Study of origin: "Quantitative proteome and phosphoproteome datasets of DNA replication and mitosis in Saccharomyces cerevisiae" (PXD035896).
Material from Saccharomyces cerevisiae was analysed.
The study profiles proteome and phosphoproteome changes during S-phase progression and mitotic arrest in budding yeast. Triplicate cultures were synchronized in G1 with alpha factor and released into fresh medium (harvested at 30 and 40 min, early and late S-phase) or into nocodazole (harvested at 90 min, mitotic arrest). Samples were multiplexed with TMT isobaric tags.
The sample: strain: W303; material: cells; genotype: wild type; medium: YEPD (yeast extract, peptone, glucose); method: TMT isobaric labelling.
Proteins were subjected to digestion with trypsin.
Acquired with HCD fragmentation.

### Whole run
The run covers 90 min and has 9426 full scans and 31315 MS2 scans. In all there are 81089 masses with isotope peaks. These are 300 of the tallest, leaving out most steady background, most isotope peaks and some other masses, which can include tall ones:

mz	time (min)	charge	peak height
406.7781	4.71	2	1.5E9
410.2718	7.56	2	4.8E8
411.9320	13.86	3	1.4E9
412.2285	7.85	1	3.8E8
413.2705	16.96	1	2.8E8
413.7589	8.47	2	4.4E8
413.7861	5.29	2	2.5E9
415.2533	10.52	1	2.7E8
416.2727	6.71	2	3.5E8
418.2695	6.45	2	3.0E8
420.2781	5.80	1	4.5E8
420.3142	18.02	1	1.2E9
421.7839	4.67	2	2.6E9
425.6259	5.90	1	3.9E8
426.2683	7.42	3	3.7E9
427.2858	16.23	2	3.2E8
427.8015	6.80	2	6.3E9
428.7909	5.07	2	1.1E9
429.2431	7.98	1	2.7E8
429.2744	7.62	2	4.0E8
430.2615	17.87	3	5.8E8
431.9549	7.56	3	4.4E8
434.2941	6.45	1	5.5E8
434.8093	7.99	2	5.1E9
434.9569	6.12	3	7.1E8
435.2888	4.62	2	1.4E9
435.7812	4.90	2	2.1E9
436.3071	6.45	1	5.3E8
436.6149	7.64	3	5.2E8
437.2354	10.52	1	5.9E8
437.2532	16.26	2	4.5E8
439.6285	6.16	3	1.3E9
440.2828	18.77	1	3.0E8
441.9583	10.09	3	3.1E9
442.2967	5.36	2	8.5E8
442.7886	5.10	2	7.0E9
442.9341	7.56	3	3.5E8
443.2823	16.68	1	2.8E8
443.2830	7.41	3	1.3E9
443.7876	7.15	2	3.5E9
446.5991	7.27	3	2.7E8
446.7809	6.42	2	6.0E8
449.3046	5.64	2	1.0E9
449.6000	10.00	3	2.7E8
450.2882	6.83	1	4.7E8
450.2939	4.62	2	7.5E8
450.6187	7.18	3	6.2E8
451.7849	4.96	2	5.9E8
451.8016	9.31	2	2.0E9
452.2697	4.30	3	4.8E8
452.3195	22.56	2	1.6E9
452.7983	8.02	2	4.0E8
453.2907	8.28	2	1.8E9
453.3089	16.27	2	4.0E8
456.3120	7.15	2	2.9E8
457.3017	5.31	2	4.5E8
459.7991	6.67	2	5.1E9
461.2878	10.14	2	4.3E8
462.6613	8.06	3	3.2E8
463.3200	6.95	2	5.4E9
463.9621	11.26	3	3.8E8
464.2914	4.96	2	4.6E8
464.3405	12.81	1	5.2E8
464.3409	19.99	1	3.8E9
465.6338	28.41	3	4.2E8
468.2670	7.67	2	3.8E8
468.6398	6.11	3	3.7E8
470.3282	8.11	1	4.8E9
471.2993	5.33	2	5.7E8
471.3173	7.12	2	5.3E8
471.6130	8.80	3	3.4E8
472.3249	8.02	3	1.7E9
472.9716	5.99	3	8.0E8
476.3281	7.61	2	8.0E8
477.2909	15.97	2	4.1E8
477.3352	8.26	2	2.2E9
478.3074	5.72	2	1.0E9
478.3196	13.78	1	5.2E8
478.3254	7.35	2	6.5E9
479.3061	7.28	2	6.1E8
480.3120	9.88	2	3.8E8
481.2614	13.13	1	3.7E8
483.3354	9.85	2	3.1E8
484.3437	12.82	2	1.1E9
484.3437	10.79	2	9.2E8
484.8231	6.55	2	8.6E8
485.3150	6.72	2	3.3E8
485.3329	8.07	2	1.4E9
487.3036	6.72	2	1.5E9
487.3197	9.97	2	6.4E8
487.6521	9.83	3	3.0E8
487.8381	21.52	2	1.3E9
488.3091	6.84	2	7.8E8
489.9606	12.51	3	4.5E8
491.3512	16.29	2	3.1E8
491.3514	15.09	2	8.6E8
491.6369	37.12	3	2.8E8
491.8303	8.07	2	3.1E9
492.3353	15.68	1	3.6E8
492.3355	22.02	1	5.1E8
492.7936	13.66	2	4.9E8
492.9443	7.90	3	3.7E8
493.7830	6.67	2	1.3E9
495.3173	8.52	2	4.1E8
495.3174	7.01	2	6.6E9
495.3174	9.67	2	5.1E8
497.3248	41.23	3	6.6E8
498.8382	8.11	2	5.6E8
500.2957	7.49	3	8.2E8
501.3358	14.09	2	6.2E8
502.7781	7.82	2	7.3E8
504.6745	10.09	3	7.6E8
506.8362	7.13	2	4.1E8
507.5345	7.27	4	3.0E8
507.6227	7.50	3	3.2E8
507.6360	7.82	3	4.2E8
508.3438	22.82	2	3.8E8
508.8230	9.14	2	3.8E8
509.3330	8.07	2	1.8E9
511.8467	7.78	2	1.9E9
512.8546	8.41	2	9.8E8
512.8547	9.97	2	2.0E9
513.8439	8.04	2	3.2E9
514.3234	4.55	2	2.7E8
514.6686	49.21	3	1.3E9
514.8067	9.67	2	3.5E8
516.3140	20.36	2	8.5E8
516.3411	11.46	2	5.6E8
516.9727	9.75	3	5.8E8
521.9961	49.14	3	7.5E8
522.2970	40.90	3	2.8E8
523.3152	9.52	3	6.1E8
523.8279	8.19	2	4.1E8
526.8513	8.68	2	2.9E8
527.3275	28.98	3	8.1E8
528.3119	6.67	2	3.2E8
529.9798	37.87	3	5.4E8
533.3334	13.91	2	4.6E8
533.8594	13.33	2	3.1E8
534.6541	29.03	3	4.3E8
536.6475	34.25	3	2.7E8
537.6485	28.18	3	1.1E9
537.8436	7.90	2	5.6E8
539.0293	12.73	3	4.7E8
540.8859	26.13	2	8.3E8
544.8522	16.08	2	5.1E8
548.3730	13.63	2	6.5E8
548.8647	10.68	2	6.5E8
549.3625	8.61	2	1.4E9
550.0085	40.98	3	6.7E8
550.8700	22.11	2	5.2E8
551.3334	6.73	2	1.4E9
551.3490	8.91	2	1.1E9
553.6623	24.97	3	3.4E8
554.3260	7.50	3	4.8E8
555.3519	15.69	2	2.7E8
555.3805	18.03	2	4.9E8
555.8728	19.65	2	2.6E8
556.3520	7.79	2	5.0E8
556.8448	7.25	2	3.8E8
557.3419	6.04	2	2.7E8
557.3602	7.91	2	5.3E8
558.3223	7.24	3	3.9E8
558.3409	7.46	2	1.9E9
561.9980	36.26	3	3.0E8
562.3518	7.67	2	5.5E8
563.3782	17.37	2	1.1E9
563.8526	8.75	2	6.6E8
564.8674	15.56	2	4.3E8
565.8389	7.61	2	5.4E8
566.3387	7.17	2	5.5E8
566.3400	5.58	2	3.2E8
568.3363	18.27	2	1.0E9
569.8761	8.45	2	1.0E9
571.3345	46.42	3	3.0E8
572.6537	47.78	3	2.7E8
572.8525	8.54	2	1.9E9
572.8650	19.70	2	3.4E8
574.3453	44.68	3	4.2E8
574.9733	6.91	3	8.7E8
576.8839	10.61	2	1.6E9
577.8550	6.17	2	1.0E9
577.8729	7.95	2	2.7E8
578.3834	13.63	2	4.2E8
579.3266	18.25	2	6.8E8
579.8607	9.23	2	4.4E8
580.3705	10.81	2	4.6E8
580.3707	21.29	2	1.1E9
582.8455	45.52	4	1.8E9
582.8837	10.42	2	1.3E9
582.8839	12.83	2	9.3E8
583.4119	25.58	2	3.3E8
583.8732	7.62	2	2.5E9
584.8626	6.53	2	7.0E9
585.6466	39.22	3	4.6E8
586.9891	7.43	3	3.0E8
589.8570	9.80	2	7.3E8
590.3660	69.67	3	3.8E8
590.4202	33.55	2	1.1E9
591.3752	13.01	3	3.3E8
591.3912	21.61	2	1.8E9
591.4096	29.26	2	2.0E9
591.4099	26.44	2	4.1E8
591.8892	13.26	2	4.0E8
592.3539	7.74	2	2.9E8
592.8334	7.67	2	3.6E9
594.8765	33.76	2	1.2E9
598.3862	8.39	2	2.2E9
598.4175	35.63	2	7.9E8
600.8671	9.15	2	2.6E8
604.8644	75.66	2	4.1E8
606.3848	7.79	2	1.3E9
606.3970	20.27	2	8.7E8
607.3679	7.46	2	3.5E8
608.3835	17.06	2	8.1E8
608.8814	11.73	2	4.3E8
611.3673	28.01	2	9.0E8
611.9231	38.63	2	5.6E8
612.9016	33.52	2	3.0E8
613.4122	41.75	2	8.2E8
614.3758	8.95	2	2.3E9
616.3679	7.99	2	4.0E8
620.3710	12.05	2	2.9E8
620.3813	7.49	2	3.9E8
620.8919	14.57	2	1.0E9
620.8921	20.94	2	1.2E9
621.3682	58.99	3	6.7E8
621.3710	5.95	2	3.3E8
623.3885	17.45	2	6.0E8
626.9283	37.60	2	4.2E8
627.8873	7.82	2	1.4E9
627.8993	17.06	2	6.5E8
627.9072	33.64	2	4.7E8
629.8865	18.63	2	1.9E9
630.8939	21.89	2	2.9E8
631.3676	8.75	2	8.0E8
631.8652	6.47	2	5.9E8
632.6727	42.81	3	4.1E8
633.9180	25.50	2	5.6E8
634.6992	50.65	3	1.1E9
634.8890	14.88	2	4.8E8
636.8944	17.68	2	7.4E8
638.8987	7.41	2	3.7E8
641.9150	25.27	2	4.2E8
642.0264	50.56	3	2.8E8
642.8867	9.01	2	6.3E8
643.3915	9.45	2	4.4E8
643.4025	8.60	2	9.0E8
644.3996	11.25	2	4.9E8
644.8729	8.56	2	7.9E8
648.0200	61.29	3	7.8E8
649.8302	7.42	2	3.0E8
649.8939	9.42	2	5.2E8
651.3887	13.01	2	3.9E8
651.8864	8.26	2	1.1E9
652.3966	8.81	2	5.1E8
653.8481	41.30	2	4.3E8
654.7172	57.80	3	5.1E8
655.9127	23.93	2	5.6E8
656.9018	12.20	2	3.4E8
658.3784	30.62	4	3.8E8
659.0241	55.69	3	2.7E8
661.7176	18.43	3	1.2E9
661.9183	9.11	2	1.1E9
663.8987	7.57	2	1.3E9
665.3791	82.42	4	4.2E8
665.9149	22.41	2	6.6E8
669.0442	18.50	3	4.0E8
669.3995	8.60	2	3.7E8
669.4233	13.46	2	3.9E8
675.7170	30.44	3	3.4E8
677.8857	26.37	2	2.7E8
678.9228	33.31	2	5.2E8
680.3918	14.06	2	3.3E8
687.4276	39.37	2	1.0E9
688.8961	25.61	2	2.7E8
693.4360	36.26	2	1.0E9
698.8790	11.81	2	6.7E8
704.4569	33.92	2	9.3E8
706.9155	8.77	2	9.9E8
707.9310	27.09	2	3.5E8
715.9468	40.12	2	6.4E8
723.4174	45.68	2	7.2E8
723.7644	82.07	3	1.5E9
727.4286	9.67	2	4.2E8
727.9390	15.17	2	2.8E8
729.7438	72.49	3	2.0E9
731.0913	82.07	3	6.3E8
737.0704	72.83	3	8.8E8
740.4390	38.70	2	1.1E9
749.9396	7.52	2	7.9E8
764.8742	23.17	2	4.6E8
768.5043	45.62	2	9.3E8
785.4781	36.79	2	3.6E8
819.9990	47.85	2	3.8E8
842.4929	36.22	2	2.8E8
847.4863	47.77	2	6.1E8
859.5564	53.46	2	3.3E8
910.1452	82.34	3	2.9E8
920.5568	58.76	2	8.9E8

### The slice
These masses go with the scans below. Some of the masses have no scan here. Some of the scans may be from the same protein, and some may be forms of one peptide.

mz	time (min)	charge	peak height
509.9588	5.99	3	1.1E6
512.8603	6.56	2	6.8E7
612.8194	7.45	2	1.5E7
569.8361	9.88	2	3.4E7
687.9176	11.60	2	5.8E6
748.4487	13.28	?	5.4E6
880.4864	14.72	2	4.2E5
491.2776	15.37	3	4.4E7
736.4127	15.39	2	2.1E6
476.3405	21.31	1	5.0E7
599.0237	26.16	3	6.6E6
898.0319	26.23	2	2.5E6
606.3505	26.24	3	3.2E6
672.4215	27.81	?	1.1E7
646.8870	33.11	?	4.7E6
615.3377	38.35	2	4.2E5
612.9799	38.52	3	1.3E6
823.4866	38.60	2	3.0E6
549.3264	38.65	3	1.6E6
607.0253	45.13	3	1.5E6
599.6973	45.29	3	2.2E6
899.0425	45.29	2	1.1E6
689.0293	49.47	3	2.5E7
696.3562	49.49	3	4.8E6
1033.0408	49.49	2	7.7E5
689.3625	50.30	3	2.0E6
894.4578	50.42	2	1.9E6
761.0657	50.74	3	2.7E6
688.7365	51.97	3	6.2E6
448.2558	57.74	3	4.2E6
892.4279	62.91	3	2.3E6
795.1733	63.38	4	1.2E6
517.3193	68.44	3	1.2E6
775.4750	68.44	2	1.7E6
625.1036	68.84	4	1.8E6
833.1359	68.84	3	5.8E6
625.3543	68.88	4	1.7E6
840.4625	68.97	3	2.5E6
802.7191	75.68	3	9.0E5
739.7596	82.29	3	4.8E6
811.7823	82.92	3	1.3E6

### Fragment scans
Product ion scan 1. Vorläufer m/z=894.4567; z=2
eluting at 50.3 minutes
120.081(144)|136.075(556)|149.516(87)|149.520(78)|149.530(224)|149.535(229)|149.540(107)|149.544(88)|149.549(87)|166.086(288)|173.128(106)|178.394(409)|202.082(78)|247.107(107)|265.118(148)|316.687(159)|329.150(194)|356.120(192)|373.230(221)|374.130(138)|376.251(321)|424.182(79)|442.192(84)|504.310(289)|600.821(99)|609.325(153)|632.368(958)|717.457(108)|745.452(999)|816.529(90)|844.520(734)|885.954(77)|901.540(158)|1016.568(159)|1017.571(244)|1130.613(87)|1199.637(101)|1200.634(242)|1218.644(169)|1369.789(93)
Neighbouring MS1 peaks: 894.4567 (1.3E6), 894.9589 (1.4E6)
Peptide call: (tmtpro)-AQQLVGDNSIEYF, 99%
Peak assignments: 166.086 is y1; 329.150 is y2; 376.251 is b1; 504.310 is b2; 632.368 is b3; 745.452 is b4; 844.520 is b5; 901.540 is b6; 1016.568 is b7; 1130.613 is b8; 1199.637 is b9-H2O; 717.457 is a4; 816.529 is a5; 885.954 is precursor-NH3^2+; 202.082 is int NS; 374.130 is int GDNS; 120.081 is Imm-F; 136.075 is Imm-Y

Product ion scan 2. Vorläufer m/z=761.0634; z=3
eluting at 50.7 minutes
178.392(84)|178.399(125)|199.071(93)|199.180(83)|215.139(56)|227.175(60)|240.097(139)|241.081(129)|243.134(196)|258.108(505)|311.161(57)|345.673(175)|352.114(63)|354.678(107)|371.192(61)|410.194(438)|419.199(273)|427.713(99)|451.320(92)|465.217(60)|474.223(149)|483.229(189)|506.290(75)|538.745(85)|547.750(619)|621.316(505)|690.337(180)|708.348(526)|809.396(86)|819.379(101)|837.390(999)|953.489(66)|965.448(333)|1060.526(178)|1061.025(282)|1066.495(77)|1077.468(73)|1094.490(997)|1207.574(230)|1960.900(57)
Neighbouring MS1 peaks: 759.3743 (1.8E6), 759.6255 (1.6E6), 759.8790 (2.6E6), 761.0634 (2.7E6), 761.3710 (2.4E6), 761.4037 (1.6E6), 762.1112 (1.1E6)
Peptide call: (tmtpro)-EFLSGDLIEAEDNAK(tmtpro) plus a sodium ion in place of a proton (+21.982 Da), site not determined, 30% or (tmtpro)-WTPEEGAEHFDINK(tmtpro), 10% or none of these, 60%
More than one peptide fits the precursor and some of the fragments.
Peak assignments for the leading candidate: 451.320 is y1; 953.489 is b6

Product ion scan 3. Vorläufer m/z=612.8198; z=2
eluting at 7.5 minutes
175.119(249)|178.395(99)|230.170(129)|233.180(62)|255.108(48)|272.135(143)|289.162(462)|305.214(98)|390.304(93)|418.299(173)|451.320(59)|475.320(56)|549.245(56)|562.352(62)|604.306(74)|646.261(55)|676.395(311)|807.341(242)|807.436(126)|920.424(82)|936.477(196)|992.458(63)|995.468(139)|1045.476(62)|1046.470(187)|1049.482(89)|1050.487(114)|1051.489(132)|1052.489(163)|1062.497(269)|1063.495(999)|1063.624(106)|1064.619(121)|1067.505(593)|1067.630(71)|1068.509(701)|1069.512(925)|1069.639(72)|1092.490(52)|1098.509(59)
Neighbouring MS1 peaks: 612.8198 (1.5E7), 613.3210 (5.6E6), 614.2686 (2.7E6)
Peptide call: (tmtpro)-LGSNMENR, 99%
Peak assignments: 175.119 is y1; 289.162 is y2; 549.245 is y4; 807.341 is y7; 418.299 is b1; 475.320 is b2; 562.352 is b3; 676.395 is b4; 807.436 is b5; 936.477 is b6; 272.135 is y2-NH3; 646.261 is y5-NH3; 390.304 is a1; 604.306 is precursor-NH3^2+; 305.214 is tag ion

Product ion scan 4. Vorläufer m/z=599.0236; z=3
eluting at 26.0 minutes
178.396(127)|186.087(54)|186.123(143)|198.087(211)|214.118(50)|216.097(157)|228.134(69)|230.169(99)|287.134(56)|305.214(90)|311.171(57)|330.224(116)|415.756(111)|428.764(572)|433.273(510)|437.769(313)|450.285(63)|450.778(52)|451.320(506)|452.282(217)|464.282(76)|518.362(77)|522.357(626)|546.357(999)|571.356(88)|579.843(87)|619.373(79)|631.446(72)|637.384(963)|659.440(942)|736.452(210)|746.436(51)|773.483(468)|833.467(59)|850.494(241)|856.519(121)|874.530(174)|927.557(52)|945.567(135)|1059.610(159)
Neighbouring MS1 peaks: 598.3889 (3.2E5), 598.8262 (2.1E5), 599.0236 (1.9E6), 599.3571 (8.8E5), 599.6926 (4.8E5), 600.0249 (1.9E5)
Peptide call: (tmtpro)-QLLNTANVDAK(tmtpro), 99%
Peak assignments: 451.320 is y1; 522.357 is y2; 637.384 is y3; 736.452 is y4; 850.494 is y5; 433.273 is b1; 546.357 is b2; 659.440 is b3; 773.483 is b4; 874.530 is b5; 945.567 is b6; 1059.610 is b7; 619.373 is y3-H2O; 833.467 is y5-NH3; 856.519 is b5-H2O; 927.557 is b6-H2O; 518.362 is a2; 631.446 is a3; 186.087 is int AN; 186.123 is int NV-CO; 198.087 is int NT-H2O; 214.118 is int NV; 216.097 is int NT; 228.134 is int LN; 287.134 is int NTA; 305.214 is tag ion

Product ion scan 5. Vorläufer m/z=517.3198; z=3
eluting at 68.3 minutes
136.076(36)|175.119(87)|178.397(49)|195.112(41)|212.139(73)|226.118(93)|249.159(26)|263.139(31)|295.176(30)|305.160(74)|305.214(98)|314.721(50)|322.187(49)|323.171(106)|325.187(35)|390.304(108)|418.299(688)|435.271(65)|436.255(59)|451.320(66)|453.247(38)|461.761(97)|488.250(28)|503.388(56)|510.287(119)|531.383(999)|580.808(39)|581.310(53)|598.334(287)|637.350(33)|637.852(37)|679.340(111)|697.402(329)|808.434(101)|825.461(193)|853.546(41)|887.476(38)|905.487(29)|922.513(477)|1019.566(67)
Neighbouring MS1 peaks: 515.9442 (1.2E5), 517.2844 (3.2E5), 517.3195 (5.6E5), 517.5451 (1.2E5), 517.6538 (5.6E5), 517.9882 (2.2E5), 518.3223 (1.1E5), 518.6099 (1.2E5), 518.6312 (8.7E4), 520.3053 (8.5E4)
Peptide call: (tmtpro)-IIPPQVYIFR, 99%
Peak assignments: 175.119 is y1; 322.187 is y2; 435.271 is y3; 598.334 is y4; 697.402 is y5; 825.461 is y6; 922.513 is y7; 461.761 is y7^2+; 1019.566 is y8; 510.287 is y8^2+; 418.299 is b1; 531.383 is b2; 853.546 is b5; 305.160 is y2-NH3; 581.310 is y4-NH3; 808.434 is y6-NH3; 905.487 is y7-NH3; 453.247 is y7-NH3^2+; 390.304 is a1; 503.388 is a2; 195.112 is int PP; 226.118 is int PQ; 263.139 is int VY; 323.171 is int PPQ; 325.187 is int PQV; 436.255 is int IPPQ; 488.250 is int PQVY; 136.076 is Imm-Y; 305.214 is tag ion

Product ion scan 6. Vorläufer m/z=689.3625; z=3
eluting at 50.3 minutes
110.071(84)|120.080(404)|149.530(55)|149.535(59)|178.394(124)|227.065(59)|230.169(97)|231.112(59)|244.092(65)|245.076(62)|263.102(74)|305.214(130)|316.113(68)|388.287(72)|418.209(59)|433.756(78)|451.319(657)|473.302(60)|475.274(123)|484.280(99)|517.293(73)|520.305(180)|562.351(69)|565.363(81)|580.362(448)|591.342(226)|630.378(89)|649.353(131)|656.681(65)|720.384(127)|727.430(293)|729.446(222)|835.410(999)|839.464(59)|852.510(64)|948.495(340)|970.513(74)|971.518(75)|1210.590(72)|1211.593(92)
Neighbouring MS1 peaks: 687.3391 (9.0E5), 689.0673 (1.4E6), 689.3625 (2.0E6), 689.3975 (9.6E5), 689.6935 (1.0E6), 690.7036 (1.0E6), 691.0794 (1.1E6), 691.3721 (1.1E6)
Peptide call: (tmtpro)-SQAEDLFDQFEK(tmtpro) with an M+1 precursor, 99%
Peak assignments: 451.319 is y1; 580.362 is y2; 727.430 is y3; 970.513 is y5; 520.305 is b2; 591.342 is b3; 720.384 is b4; 835.410 is b5; 948.495 is b6; 1210.590 is b8; 562.351 is y2-H2O; 227.065 is int ED-H2O; 244.092 is int DQ; 245.076 is int ED; 263.102 is int FD; 316.113 is int AED; 120.080 is Imm-F; 305.214 is tag ion; 971.518 is y5 iso1; 1211.593 is b8 iso1

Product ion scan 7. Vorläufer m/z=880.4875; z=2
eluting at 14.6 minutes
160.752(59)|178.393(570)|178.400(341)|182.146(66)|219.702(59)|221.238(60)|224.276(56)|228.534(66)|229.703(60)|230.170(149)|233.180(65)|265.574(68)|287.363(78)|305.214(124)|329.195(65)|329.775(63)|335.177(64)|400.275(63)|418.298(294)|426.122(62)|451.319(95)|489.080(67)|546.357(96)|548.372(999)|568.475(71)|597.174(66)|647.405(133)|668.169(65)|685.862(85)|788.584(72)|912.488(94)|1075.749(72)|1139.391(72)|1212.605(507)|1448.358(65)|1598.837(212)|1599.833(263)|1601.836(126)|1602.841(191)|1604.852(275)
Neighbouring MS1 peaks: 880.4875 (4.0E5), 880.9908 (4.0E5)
Peptide call: (tmtpro)-IQTTEGYDPK(tmtpro), 60% or none of these, 40%
Peak assignments: 451.319 is y1; 548.372 is y2; 418.298 is b1; 546.357 is b2; 647.405 is b3; 1212.605 is b8; 305.214 is tag ion

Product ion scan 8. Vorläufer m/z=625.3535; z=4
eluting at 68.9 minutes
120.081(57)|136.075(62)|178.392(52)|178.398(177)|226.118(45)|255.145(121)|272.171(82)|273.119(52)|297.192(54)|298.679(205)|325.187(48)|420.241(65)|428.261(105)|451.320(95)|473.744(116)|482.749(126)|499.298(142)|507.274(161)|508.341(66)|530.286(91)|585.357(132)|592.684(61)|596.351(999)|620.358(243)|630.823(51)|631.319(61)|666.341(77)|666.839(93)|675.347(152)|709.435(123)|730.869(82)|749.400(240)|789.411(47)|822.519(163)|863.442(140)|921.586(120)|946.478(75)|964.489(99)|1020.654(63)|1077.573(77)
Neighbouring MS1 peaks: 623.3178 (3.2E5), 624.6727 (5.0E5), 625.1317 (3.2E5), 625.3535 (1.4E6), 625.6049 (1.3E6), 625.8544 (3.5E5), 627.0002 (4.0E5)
Peptide call: (tmtpro)-DSIENTLSNAQVVLIPAGVPR with an M+1 precursor, 98%
Peak assignments: 272.171 is y2; 428.261 is y4; 499.298 is y5; 596.351 is y6; 298.679 is y6^2+; 709.435 is y7; 822.519 is y8; 921.586 is y9; 1020.654 is y10; 420.241 is b1; 507.274 is b2; 620.358 is b3; 749.400 is b4; 863.442 is b5; 964.489 is b6; 1077.573 is b7; 255.145 is y2-NH3; 946.478 is b6-H2O; 226.118 is int PAG; 273.119 is int SNA; 325.187 is int PAGV

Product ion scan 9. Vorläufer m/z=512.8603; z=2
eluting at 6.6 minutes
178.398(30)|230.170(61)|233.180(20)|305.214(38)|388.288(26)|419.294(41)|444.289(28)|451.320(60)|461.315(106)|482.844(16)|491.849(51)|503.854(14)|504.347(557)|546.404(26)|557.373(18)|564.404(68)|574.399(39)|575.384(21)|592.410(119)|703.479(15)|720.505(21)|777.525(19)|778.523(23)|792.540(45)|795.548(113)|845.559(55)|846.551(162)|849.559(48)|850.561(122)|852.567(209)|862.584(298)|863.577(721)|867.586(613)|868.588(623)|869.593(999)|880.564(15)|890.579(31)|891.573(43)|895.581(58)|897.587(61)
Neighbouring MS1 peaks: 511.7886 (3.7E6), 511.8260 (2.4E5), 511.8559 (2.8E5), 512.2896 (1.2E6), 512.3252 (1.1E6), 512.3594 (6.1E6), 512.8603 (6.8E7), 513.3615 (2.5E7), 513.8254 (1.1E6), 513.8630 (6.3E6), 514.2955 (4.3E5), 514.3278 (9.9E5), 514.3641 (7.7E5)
Peptide call: no confident match

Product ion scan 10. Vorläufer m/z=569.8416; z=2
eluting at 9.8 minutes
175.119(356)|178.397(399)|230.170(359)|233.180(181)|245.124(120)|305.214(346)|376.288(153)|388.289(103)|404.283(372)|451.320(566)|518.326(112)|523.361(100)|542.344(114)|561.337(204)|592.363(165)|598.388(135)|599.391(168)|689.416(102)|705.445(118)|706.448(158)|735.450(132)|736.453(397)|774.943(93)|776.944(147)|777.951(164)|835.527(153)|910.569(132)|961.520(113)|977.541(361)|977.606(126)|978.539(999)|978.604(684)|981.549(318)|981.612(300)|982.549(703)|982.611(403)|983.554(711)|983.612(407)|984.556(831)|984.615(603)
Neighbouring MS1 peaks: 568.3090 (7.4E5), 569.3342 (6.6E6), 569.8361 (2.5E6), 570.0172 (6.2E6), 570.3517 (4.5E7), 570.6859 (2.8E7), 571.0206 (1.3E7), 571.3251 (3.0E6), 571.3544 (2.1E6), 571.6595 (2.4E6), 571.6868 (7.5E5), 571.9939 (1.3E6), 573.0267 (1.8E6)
Peptide call: (tmtpro)-SSILTASR, 90%
Peak assignments: 175.119 is y1; 592.363 is b3; 705.445 is b4; 245.124 is y2-NH3; 561.337 is precursor-NH3^2+; 305.214 is tag ion

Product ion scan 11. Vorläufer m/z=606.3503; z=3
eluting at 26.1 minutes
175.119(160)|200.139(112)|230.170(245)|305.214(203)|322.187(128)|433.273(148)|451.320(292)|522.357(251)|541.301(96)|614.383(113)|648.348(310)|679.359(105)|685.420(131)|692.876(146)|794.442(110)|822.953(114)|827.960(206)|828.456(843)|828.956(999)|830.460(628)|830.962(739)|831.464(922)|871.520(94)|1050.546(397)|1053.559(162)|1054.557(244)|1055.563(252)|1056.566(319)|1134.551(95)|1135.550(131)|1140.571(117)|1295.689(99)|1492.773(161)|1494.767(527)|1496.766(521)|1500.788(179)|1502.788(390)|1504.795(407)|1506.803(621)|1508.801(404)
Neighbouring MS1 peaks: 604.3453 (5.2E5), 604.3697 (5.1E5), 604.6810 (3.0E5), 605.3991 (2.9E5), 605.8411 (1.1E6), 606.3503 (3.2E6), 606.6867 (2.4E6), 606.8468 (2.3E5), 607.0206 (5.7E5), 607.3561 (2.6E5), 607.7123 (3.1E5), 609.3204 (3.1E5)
Peptide call: no reliable match

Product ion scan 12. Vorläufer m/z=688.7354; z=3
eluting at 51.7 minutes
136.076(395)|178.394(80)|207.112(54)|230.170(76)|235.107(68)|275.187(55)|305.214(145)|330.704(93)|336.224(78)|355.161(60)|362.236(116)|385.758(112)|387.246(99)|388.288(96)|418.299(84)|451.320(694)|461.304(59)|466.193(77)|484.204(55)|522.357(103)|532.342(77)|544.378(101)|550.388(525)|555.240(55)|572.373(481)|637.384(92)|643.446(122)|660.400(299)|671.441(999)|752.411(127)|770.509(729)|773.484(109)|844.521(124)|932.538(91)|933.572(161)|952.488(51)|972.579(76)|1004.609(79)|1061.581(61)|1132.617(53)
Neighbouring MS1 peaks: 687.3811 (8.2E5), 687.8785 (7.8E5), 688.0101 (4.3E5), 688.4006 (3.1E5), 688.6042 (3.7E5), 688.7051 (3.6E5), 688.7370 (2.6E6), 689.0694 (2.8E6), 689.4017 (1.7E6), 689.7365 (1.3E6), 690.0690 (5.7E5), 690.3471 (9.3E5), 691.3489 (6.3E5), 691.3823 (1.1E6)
Peptide call: (tmtpro)-INQLAQLNLDDAK(tmtpro), 99%
Peak assignments: 451.320 is y1; 522.357 is y2; 637.384 is y3; 752.411 is y4; 418.299 is b1; 532.342 is b2; 660.400 is b3; 773.484 is b4; 844.521 is b5; 972.579 is b6; 305.214 is tag ion

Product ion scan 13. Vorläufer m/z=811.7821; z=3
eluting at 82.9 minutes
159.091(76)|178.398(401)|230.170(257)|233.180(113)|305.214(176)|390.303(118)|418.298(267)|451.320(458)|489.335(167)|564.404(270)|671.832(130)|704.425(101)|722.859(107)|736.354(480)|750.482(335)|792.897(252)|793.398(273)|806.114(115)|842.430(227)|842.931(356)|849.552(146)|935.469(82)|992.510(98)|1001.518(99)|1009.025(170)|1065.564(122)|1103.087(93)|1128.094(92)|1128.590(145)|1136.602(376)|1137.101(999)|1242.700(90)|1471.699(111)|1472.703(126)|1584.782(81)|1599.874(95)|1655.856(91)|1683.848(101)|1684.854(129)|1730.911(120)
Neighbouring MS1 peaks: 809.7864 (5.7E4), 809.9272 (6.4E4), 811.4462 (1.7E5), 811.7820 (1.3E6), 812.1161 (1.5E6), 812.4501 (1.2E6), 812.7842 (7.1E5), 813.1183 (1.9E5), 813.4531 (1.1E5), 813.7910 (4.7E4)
Peptide call: (tmtpro)-LASQMQEVEEIVWLK(tmtpro) with a sodium ion in place of a proton (+21.982 Da); the site is not settled, 90%
Peak assignments: 451.320 is y1; 564.404 is y2; 750.482 is y3; 849.552 is y4; 1242.700 is y7; 418.298 is b1; 489.335 is b2; 704.425 is b4; 1471.699 is b10; 1584.782 is b11; 1683.848 is b12; 390.303 is a1; 1655.856 is a12; 159.091 is Imm-W; 305.214 is tag ion; 1472.703 is b10 iso1; 1684.854 is b12 iso1

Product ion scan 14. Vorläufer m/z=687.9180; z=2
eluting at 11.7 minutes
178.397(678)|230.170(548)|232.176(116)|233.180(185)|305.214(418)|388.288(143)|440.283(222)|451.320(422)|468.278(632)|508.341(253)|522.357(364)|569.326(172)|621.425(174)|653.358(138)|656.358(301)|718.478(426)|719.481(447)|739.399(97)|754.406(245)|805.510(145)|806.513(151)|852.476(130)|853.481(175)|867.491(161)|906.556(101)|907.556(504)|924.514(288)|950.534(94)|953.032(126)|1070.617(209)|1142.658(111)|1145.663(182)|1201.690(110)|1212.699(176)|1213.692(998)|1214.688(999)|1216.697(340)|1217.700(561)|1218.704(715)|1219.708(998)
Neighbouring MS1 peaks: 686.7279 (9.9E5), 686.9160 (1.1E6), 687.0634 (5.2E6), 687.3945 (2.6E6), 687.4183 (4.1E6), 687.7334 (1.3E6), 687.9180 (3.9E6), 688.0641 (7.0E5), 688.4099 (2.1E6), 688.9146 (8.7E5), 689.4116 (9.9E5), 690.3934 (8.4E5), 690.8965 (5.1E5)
Peptide call: (tmtpro)-YTSPVAK(tmtpro) with an M+1 precursor, 99%
Peak assignments: 451.320 is y1; 522.357 is y2; 621.425 is y3; 718.478 is y4; 805.510 is y5; 906.556 is y6; 468.278 is b1; 569.326 is b2; 656.358 is b3; 852.476 is b5; 440.283 is a1; 305.214 is tag ion; 719.481 is y4 iso1; 806.513 is y5 iso1; 853.481 is b5 iso1; 907.556 is y6 iso1

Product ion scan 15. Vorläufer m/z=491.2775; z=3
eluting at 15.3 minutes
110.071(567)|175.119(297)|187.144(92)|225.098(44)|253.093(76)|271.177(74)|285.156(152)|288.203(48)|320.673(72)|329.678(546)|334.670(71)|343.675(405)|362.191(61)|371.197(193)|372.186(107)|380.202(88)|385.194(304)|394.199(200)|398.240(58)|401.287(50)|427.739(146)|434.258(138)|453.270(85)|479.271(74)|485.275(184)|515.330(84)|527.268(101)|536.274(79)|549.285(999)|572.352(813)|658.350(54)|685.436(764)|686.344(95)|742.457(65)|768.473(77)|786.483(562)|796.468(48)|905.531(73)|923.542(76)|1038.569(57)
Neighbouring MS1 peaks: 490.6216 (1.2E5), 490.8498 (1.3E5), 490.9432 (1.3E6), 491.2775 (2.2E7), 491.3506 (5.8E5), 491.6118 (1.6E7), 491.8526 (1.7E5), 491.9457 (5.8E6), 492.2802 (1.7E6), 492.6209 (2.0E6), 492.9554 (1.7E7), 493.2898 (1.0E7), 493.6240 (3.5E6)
Peptide call: (tmtpro)-EDHTLGNLIR, 99%
Peak assignments: 175.119 is y1; 288.203 is y2; 401.287 is y3; 515.330 is y4; 572.352 is y5; 685.436 is y6; 786.483 is y7; 923.542 is y8; 1038.569 is y9; 434.258 is b1; 549.285 is b2; 686.344 is b3; 343.675 is b3^2+; 394.199 is b4^2+; 536.274 is b7^2+; 271.177 is y2-NH3; 768.473 is y7-H2O; 905.531 is y8-H2O; 453.270 is y8-H2O^2+; 334.670 is b3-H2O^2+; 385.194 is b4-H2O^2+; 527.268 is b7-H2O^2+; 658.350 is a3; 485.275 is precursor-H2O^3+; 225.098 is int DH-CO; 253.093 is int DH; 285.156 is int LGN; 398.240 is int LGNL; 110.071 is Imm-H

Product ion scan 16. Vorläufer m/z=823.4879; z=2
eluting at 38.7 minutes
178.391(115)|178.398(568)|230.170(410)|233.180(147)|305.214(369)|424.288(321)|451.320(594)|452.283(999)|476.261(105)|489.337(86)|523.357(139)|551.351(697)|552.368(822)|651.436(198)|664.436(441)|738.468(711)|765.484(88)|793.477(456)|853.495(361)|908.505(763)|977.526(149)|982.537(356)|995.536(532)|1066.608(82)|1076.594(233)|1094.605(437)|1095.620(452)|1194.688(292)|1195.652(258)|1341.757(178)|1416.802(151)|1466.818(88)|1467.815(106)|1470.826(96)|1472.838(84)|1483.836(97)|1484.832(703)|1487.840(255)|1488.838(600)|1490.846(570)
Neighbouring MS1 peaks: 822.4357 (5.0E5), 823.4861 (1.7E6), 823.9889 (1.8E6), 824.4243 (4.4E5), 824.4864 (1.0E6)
Peptide call: (tmtpro)-FVLEDSVTK(tmtpro), 99%
Peak assignments: 451.320 is y1; 552.368 is y2; 651.436 is y3; 738.468 is y4; 853.495 is y5; 982.537 is y6; 1095.620 is y7; 1194.688 is y8; 452.283 is b1; 551.351 is b2; 664.436 is b3; 793.477 is b4; 908.505 is b5; 995.536 is b6; 1094.605 is b7; 1195.652 is b8; 977.526 is b6-H2O; 1076.594 is b7-H2O; 424.288 is a1; 523.357 is a2; 765.484 is a4; 1066.608 is a7; 305.214 is tag ion

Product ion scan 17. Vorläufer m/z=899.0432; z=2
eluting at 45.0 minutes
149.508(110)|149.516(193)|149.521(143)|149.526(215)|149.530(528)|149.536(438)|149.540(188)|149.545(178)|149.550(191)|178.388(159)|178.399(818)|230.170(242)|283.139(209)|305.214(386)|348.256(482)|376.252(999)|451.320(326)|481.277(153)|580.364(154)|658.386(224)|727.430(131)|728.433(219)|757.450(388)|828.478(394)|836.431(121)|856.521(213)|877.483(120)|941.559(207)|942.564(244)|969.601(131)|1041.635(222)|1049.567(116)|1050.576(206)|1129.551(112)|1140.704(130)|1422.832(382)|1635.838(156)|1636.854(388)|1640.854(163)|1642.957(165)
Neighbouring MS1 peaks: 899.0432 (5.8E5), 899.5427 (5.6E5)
Peptide call: (tmtpro)-APNAVVITFEK(tmtpro), 99%
Peak assignments: 451.320 is y1; 580.364 is y2; 727.430 is y3; 828.478 is y4; 941.559 is y5; 376.252 is b1; 658.386 is b4; 757.450 is b5; 856.521 is b6; 969.601 is b7; 348.256 is a1; 283.139 is int PNA; 481.277 is int PNAVV; 305.214 is tag ion; 942.564 is y5 iso1

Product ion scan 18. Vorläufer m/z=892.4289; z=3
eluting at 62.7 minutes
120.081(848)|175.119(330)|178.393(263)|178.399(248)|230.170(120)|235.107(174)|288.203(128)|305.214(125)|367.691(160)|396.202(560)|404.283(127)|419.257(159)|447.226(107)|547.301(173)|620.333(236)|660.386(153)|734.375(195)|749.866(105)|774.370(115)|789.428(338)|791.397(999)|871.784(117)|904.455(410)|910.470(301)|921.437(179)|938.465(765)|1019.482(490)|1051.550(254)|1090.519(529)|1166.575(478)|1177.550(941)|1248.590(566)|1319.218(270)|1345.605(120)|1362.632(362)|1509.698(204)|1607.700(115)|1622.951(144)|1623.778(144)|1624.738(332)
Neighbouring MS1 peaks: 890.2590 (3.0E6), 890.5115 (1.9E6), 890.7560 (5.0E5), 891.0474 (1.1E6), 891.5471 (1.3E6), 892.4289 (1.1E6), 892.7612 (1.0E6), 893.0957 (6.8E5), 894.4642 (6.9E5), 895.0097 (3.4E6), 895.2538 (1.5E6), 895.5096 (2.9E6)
Peptide call: (tmtpro)-NSNNGFIDFNASADDELQMLR, 99%
Peak assignments: 175.119 is y1; 288.203 is y2; 547.301 is y4; 660.386 is y5; 789.428 is y6; 904.455 is y7; 1019.482 is y8; 1090.519 is y9; 1177.550 is y10; 1248.590 is y11; 1362.632 is y12; 1509.698 is y13; 1624.738 is y14; 419.257 is b1; 620.333 is b3; 734.375 is b4; 791.397 is b5; 938.465 is b6; 1051.550 is b7; 1166.575 is b8; 1345.605 is y12-NH3; 1607.700 is y14-NH3; 774.370 is b5-NH3; 921.437 is b6-NH3; 910.470 is a6; 120.081 is Imm-F; 305.214 is tag ion

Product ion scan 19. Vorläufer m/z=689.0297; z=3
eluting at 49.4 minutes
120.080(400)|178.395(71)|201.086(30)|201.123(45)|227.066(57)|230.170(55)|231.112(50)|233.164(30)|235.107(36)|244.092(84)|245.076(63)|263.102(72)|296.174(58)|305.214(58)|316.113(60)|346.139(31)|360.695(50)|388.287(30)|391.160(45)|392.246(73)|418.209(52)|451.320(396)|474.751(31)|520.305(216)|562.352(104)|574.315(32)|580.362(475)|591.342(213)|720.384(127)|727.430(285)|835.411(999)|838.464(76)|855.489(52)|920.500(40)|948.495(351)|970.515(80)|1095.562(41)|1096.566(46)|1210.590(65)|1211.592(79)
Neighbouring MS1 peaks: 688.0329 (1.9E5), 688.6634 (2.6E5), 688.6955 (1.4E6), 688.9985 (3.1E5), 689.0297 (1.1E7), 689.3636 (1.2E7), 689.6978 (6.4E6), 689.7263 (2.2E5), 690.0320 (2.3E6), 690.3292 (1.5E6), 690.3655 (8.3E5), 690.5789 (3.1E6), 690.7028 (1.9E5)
Peptide call: (tmtpro)-SQAEDLFDQFEK(tmtpro), 99%
Peak assignments: 451.320 is y1; 580.362 is y2; 727.430 is y3; 855.489 is y4; 970.515 is y5; 392.246 is b1; 520.305 is b2; 591.342 is b3; 720.384 is b4; 835.411 is b5; 948.495 is b6; 1095.562 is b7; 1210.590 is b8; 562.352 is y2-H2O; 838.464 is y4-NH3; 574.315 is b3-NH3; 920.500 is a6; 201.086 is int AE; 227.066 is int ED-H2O; 235.107 is int FD-CO; 244.092 is int DQ; 245.076 is int ED; 263.102 is int FD; 316.113 is int AED; 391.160 is int FDQ; 120.080 is Imm-F; 305.214 is tag ion; 1096.566 is b7 iso1; 1211.592 is b8 iso1

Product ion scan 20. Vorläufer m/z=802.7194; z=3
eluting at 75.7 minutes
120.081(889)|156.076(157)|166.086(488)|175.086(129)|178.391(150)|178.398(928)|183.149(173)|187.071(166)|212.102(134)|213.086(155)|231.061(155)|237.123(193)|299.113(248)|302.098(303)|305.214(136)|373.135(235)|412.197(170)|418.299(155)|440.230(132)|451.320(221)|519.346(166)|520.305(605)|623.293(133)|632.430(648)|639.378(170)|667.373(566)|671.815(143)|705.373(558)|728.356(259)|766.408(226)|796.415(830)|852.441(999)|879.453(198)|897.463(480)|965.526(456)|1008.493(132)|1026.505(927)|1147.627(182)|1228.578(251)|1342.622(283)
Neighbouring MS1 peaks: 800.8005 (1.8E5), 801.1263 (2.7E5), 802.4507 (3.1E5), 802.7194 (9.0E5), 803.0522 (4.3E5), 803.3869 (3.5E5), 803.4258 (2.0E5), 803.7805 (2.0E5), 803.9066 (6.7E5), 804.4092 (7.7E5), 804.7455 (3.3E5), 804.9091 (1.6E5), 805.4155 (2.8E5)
Peptide call: (tmtpro)-TNFETEW(ox)NLQTLAADDAF, 90%
Peak assignments: 166.086 is y1; 237.123 is y2; 520.305 is b2; 667.373 is b3; 796.415 is b4; 897.463 is b5; 1026.505 is b6; 1228.578 is b7; 1342.622 is b8; 879.453 is b5-H2O; 1008.493 is b6-H2O; 639.378 is a3; 187.071 is int AD; 231.061 is int DD; 302.098 is int ADD; 373.135 is int AADD; 120.081 is Imm-F; 305.214 is tag ion

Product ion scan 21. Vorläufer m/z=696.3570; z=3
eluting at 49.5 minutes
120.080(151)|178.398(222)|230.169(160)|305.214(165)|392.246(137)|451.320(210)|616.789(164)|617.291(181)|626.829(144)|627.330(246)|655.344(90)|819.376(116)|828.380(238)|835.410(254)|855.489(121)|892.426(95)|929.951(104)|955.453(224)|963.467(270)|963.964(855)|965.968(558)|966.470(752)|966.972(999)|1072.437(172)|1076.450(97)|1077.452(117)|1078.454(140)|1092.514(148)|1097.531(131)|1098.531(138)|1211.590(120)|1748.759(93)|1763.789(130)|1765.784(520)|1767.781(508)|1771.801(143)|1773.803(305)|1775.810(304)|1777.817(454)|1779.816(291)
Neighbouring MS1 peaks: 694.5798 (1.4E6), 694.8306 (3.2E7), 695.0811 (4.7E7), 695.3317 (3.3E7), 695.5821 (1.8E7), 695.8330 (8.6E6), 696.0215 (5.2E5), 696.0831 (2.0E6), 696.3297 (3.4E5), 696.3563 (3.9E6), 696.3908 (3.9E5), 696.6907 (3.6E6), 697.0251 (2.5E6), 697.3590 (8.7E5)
Peptide call: (tmtpro)-SQAEDLFDQFEK(tmtpro), carrying a sodium ion in place of a proton (+21.982 Da) at an undetermined site, 40% or none of these, 60%
Peak assignments: 451.320 is y1; 855.489 is y4; 626.829 is y7^2+; 392.246 is b1; 835.410 is b5; 120.080 is Imm-F; 305.214 is tag ion

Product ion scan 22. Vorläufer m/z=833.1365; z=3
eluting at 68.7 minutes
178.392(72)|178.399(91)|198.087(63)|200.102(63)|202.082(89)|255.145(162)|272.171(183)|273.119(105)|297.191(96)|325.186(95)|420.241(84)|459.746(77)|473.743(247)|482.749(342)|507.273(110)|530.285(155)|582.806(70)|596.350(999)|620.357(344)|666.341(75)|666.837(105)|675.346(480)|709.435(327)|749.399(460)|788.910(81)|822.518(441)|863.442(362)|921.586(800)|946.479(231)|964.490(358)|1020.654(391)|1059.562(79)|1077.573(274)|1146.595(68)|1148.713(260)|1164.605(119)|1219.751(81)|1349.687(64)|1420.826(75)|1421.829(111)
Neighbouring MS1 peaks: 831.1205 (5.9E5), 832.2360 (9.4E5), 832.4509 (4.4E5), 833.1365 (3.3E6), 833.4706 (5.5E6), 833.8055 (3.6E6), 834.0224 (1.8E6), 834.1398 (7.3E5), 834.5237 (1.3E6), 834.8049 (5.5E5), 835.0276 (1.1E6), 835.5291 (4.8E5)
Peptide call: (tmtpro)-DSIENTLSNAQVVLIPAGVPR, 99%
Peak assignments: 272.171 is y2; 596.350 is y6; 709.435 is y7; 822.518 is y8; 921.586 is y9; 1020.654 is y10; 1148.713 is y11; 1219.751 is y12; 1420.826 is y14; 420.241 is b1; 507.273 is b2; 620.357 is b3; 749.399 is b4; 863.442 is b5; 964.490 is b6; 1077.573 is b7; 1164.605 is b8; 1349.687 is b10; 255.145 is y2-NH3; 946.479 is b6-H2O; 1059.562 is b7-H2O; 1146.595 is b8-H2O; 200.102 is int AQ; 202.082 is int SN; 273.119 is int SNA; 325.186 is int PAGV; 1421.829 is y14 iso1

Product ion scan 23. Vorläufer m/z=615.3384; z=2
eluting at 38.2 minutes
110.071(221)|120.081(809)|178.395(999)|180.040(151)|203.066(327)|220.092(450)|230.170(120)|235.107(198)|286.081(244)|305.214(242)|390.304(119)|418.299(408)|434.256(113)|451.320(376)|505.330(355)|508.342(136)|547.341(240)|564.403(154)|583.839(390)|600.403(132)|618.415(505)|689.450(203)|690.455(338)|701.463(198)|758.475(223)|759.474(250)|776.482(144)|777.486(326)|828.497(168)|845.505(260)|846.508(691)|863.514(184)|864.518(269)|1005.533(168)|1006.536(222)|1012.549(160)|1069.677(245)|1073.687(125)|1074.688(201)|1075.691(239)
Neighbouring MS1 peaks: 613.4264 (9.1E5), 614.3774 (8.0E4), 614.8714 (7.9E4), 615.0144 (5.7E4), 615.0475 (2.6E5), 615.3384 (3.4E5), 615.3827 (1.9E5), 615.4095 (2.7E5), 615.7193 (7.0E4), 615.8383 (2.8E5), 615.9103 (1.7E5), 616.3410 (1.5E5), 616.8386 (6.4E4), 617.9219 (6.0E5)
Peptide call: (tmtpro)-LSLASSFSN, 95%
Peak assignments: 220.092 is y2; 418.299 is b1; 505.330 is b2; 618.415 is b3; 689.450 is b4; 776.482 is b5; 863.514 is b6; 203.066 is y2-NH3; 600.403 is b3-H2O; 758.475 is b5-H2O; 845.505 is b6-H2O; 390.304 is a1; 120.081 is Imm-F; 305.214 is tag ion

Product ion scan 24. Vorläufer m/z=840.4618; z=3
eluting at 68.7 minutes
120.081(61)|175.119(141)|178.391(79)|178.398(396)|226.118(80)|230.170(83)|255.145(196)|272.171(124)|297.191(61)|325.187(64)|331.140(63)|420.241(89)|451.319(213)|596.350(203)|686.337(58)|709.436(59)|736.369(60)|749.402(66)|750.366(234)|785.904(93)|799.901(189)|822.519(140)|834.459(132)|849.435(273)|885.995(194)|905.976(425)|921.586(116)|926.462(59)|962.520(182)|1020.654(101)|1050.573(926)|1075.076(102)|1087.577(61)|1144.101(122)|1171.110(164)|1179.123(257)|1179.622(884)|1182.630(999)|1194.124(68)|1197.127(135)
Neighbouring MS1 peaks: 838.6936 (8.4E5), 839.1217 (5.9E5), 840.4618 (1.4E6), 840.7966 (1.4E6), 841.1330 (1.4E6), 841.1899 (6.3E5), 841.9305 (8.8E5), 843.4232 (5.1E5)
Peptide call: no reliable match

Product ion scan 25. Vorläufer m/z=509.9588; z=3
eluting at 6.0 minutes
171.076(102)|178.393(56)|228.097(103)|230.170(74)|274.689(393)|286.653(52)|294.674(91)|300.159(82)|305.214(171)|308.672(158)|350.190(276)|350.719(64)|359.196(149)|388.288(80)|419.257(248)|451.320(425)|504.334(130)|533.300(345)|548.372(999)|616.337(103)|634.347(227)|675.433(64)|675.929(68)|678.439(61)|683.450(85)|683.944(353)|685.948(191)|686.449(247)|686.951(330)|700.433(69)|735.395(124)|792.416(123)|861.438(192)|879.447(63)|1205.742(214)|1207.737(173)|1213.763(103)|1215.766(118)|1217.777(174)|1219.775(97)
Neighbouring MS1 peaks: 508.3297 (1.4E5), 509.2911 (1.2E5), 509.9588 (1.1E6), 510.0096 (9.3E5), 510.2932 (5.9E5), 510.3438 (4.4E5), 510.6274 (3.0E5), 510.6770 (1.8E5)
Peptide call: (tmtpro)-NNTTGSTPK(tmtpro), 99%
Peak assignments: 451.320 is y1; 548.372 is y2; 274.689 is y2^2+; 419.257 is b1; 533.300 is b2; 634.347 is b3; 735.395 is b4; 792.416 is b5; 879.447 is b6; 616.337 is b3-H2O; 861.438 is b6-H2O; 305.214 is tag ion

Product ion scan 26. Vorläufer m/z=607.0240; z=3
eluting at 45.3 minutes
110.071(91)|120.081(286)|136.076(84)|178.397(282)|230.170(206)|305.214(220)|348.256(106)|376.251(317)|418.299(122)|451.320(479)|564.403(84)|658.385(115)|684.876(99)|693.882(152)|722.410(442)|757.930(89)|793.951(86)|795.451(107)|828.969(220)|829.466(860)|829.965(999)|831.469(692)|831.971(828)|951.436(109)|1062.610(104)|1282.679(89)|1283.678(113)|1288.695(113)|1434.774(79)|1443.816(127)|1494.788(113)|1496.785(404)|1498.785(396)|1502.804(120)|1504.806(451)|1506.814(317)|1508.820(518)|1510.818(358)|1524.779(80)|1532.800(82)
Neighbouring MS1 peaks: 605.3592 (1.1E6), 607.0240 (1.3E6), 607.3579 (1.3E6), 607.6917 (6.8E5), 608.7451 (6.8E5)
Peptide call: (tmtpro)-LHINDETQLK(tmtpro), 15% or (tmtpro)-APNAVVITFEK(tmtpro) with a sodium ion in place of a proton (+21.982 Da) (unlocalised), 15% or none of these, 70%
More than one peptide fits the precursor and some of the fragments.
Peak assignments for the leading candidate: 451.320 is y1; 564.403 is y2; 418.299 is b1; 684.876 is b9^2+; 110.071 is Imm-H; 305.214 is tag ion

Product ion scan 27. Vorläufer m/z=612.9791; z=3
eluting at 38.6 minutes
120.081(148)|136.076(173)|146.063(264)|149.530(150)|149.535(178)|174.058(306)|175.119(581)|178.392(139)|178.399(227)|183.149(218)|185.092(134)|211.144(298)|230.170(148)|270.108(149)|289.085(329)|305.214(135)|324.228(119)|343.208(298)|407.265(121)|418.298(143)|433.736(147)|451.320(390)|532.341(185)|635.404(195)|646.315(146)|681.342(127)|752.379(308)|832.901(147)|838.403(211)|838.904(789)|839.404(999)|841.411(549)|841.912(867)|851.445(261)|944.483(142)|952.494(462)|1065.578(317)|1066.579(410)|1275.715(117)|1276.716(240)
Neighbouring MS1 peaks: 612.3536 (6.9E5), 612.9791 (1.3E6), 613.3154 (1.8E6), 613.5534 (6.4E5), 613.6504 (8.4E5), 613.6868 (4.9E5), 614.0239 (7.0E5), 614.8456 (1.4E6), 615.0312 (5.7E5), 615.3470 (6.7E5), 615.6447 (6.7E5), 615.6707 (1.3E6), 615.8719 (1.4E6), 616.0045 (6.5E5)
Peptide call: (ac)-MDATTPLLTVANSHPAR, 99%
Peak assignments: 175.119 is y1; 343.208 is y3; 681.342 is y6; 752.379 is y7; 851.445 is y8; 952.494 is y9; 1065.578 is y10; 1275.715 is y12; 174.058 is b1; 289.085 is b2; 146.063 is a1; 324.228 is int PLL; 1066.579 is y10 iso1

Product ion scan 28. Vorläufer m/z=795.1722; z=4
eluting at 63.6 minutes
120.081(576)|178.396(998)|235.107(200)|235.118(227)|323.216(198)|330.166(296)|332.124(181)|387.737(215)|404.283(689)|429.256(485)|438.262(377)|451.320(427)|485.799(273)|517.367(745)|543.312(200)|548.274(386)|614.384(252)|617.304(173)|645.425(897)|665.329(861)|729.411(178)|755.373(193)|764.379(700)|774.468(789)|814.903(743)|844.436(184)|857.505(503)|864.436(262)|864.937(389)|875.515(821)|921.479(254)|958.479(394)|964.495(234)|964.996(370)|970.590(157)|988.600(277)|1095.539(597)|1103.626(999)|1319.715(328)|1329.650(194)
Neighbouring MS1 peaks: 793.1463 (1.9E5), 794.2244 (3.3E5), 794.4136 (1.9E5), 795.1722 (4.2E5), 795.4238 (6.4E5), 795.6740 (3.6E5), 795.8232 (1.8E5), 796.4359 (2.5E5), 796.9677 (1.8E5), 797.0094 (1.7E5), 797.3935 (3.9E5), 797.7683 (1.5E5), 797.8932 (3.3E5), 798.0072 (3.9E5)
Peptide call: (tmtpro)-VLQETLDFSLVTPTPHHNDDYK(tmtpro), 99%
Peak assignments: 451.320 is y1; 614.384 is y2; 729.411 is y3; 844.436 is y4; 958.479 is y5; 1095.539 is y6; 548.274 is y6^2+; 1329.650 is y8; 665.329 is y8^2+; 764.379 is y10^2+; 814.903 is y11^2+; 864.436 is y12^2+; 964.495 is y14^2+; 404.283 is b1; 517.367 is b2; 645.425 is b3; 774.468 is b4; 875.515 is b5; 988.600 is b6; 1103.626 is b7; 755.373 is y10-H2O^2+; 857.505 is b5-H2O; 970.590 is b6-H2O; 1319.715 is b9-H2O; 235.107 is int FS; 235.118 is int PH; 330.166 is int TLD; 120.081 is Imm-F; 864.937 is y12^2+ iso1; 964.996 is y14^2+ iso1

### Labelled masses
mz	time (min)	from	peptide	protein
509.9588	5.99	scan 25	(tmtpro)-NNTTGSTPK(tmtpro)	GLO3
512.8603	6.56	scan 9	unassigned	-
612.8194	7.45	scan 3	(tmtpro)-LGSNMENR	GLO3
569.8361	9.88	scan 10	(tmtpro)-SSILTASR	GLO3
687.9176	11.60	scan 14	(tmtpro)-YTSPVAK(tmtpro) with an M+1 precursor	GLO3
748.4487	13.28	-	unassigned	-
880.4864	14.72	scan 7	(tmtpro)-IQTTEGYDPK(tmtpro) (uncertain)	RPB11, if the peptide is right
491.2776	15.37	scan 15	(tmtpro)-EDHTLGNLIR	RPB11
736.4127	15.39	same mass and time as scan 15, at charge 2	(tmtpro)-EDHTLGNLIR	RPB11
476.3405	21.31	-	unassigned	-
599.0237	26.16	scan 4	(tmtpro)-QLLNTANVDAK(tmtpro)	GLO3
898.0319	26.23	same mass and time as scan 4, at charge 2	(tmtpro)-QLLNTANVDAK(tmtpro)	GLO3
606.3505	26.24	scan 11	unassigned	-
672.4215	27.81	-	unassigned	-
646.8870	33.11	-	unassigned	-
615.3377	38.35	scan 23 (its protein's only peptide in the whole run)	(tmtpro)-LSLASSFSN	ISF1 (rests on one peptide)
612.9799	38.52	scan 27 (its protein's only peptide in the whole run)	(ac)-MDATTPLLTVANSHPAR	VCX1 (rests on one peptide)
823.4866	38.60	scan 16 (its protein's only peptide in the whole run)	(tmtpro)-FVLEDSVTK(tmtpro)	SQT1 (rests on one peptide)
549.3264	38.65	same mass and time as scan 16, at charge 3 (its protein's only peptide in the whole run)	(tmtpro)-FVLEDSVTK(tmtpro)	SQT1 (rests on one peptide)
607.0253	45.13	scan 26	(tmtpro)-LHINDETQLK(tmtpro) (only a guess)	-
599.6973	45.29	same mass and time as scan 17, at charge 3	(tmtpro)-APNAVVITFEK(tmtpro)	RPB11
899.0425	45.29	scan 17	(tmtpro)-APNAVVITFEK(tmtpro)	RPB11
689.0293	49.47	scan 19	(tmtpro)-SQAEDLFDQFEK(tmtpro)	a variant or close relative of GLO3
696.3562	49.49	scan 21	(tmtpro)-SQAEDLFDQFEK(tmtpro) and a sodium ion in place of a proton (+21.982 Da), position not fixed by the fragments (only a guess)	a variant or close relative of GLO3, if the peptide is right
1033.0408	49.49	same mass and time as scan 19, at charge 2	(tmtpro)-SQAEDLFDQFEK(tmtpro)	a variant or close relative of GLO3
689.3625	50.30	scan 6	(tmtpro)-SQAEDLFDQFEK(tmtpro) with an M+1 precursor	a variant or close relative of GLO3
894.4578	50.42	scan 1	(tmtpro)-AQQLVGDNSIEYF	MDH3
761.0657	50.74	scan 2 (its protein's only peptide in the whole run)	(tmtpro)-EFLSGDLIEAEDNAK(tmtpro) and a sodium ion in place of a proton (+21.982 Da), position not fixed by the fragments (only a guess)	RTG3, if the peptide is right (rests on one peptide)
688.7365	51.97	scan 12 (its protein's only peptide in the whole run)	(tmtpro)-INQLAQLNLDDAK(tmtpro)	PWP1 (rests on one peptide)
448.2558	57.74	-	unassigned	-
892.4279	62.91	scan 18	(tmtpro)-NSNNGFIDFNASADDELQMLR	GLO3
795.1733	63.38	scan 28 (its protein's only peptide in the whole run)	(tmtpro)-VLQETLDFSLVTPTPHHNDDYK(tmtpro)	RTG3 (rests on one peptide)
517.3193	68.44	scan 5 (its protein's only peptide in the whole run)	(tmtpro)-IIPPQVYIFR	MHR1 (rests on one peptide)
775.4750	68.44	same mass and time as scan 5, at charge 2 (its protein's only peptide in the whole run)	(tmtpro)-IIPPQVYIFR	MHR1 (rests on one peptide)
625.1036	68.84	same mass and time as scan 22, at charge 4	(tmtpro)-DSIENTLSNAQVVLIPAGVPR	MDH3
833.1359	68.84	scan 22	(tmtpro)-DSIENTLSNAQVVLIPAGVPR	MDH3
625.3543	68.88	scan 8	(tmtpro)-DSIENTLSNAQVVLIPAGVPR with an M+1 precursor	MDH3
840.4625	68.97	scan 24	unassigned	-
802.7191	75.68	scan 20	(tmtpro)-TNFETEW(ox)NLQTLAADDAF	RPB11
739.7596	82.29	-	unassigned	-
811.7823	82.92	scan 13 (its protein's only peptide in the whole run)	(tmtpro)-LASQMQEVEEIVWLK(tmtpro) with a sodium ion in place of a proton (+21.982 Da) (unlocalised)	SQT1 (rests on one peptide)

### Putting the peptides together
- Scans 1, 8 and 22: 2 peptides of Malate dehydrogenase, peroxisomal (MDH3, P32419). These scans cover residues 60-80 and 277-289 of its 343 residues.
- Scans 3, 4, 6, 10, 14, 18, 19 and 25: 7 peptides of ADP-ribosylation factor GTPase-activating protein GLO3 (GLO3, P38682) or of its close relatives. Scan 21 may belong here too.
- Scans 13 and 16: 2 peptides of Ribosome assembly protein SQT1 (SQT1, P35184). These scans cover residues 147-161 and 349-357 of its 431 residues.
- Scans 15, 17 and 20: 3 peptides of DNA-directed RNA polymerase II subunit RPB11 (RPB11, P38902). These scans cover residues 27-47 and 103-120 of its 120 residues. Scan 7 may belong here too.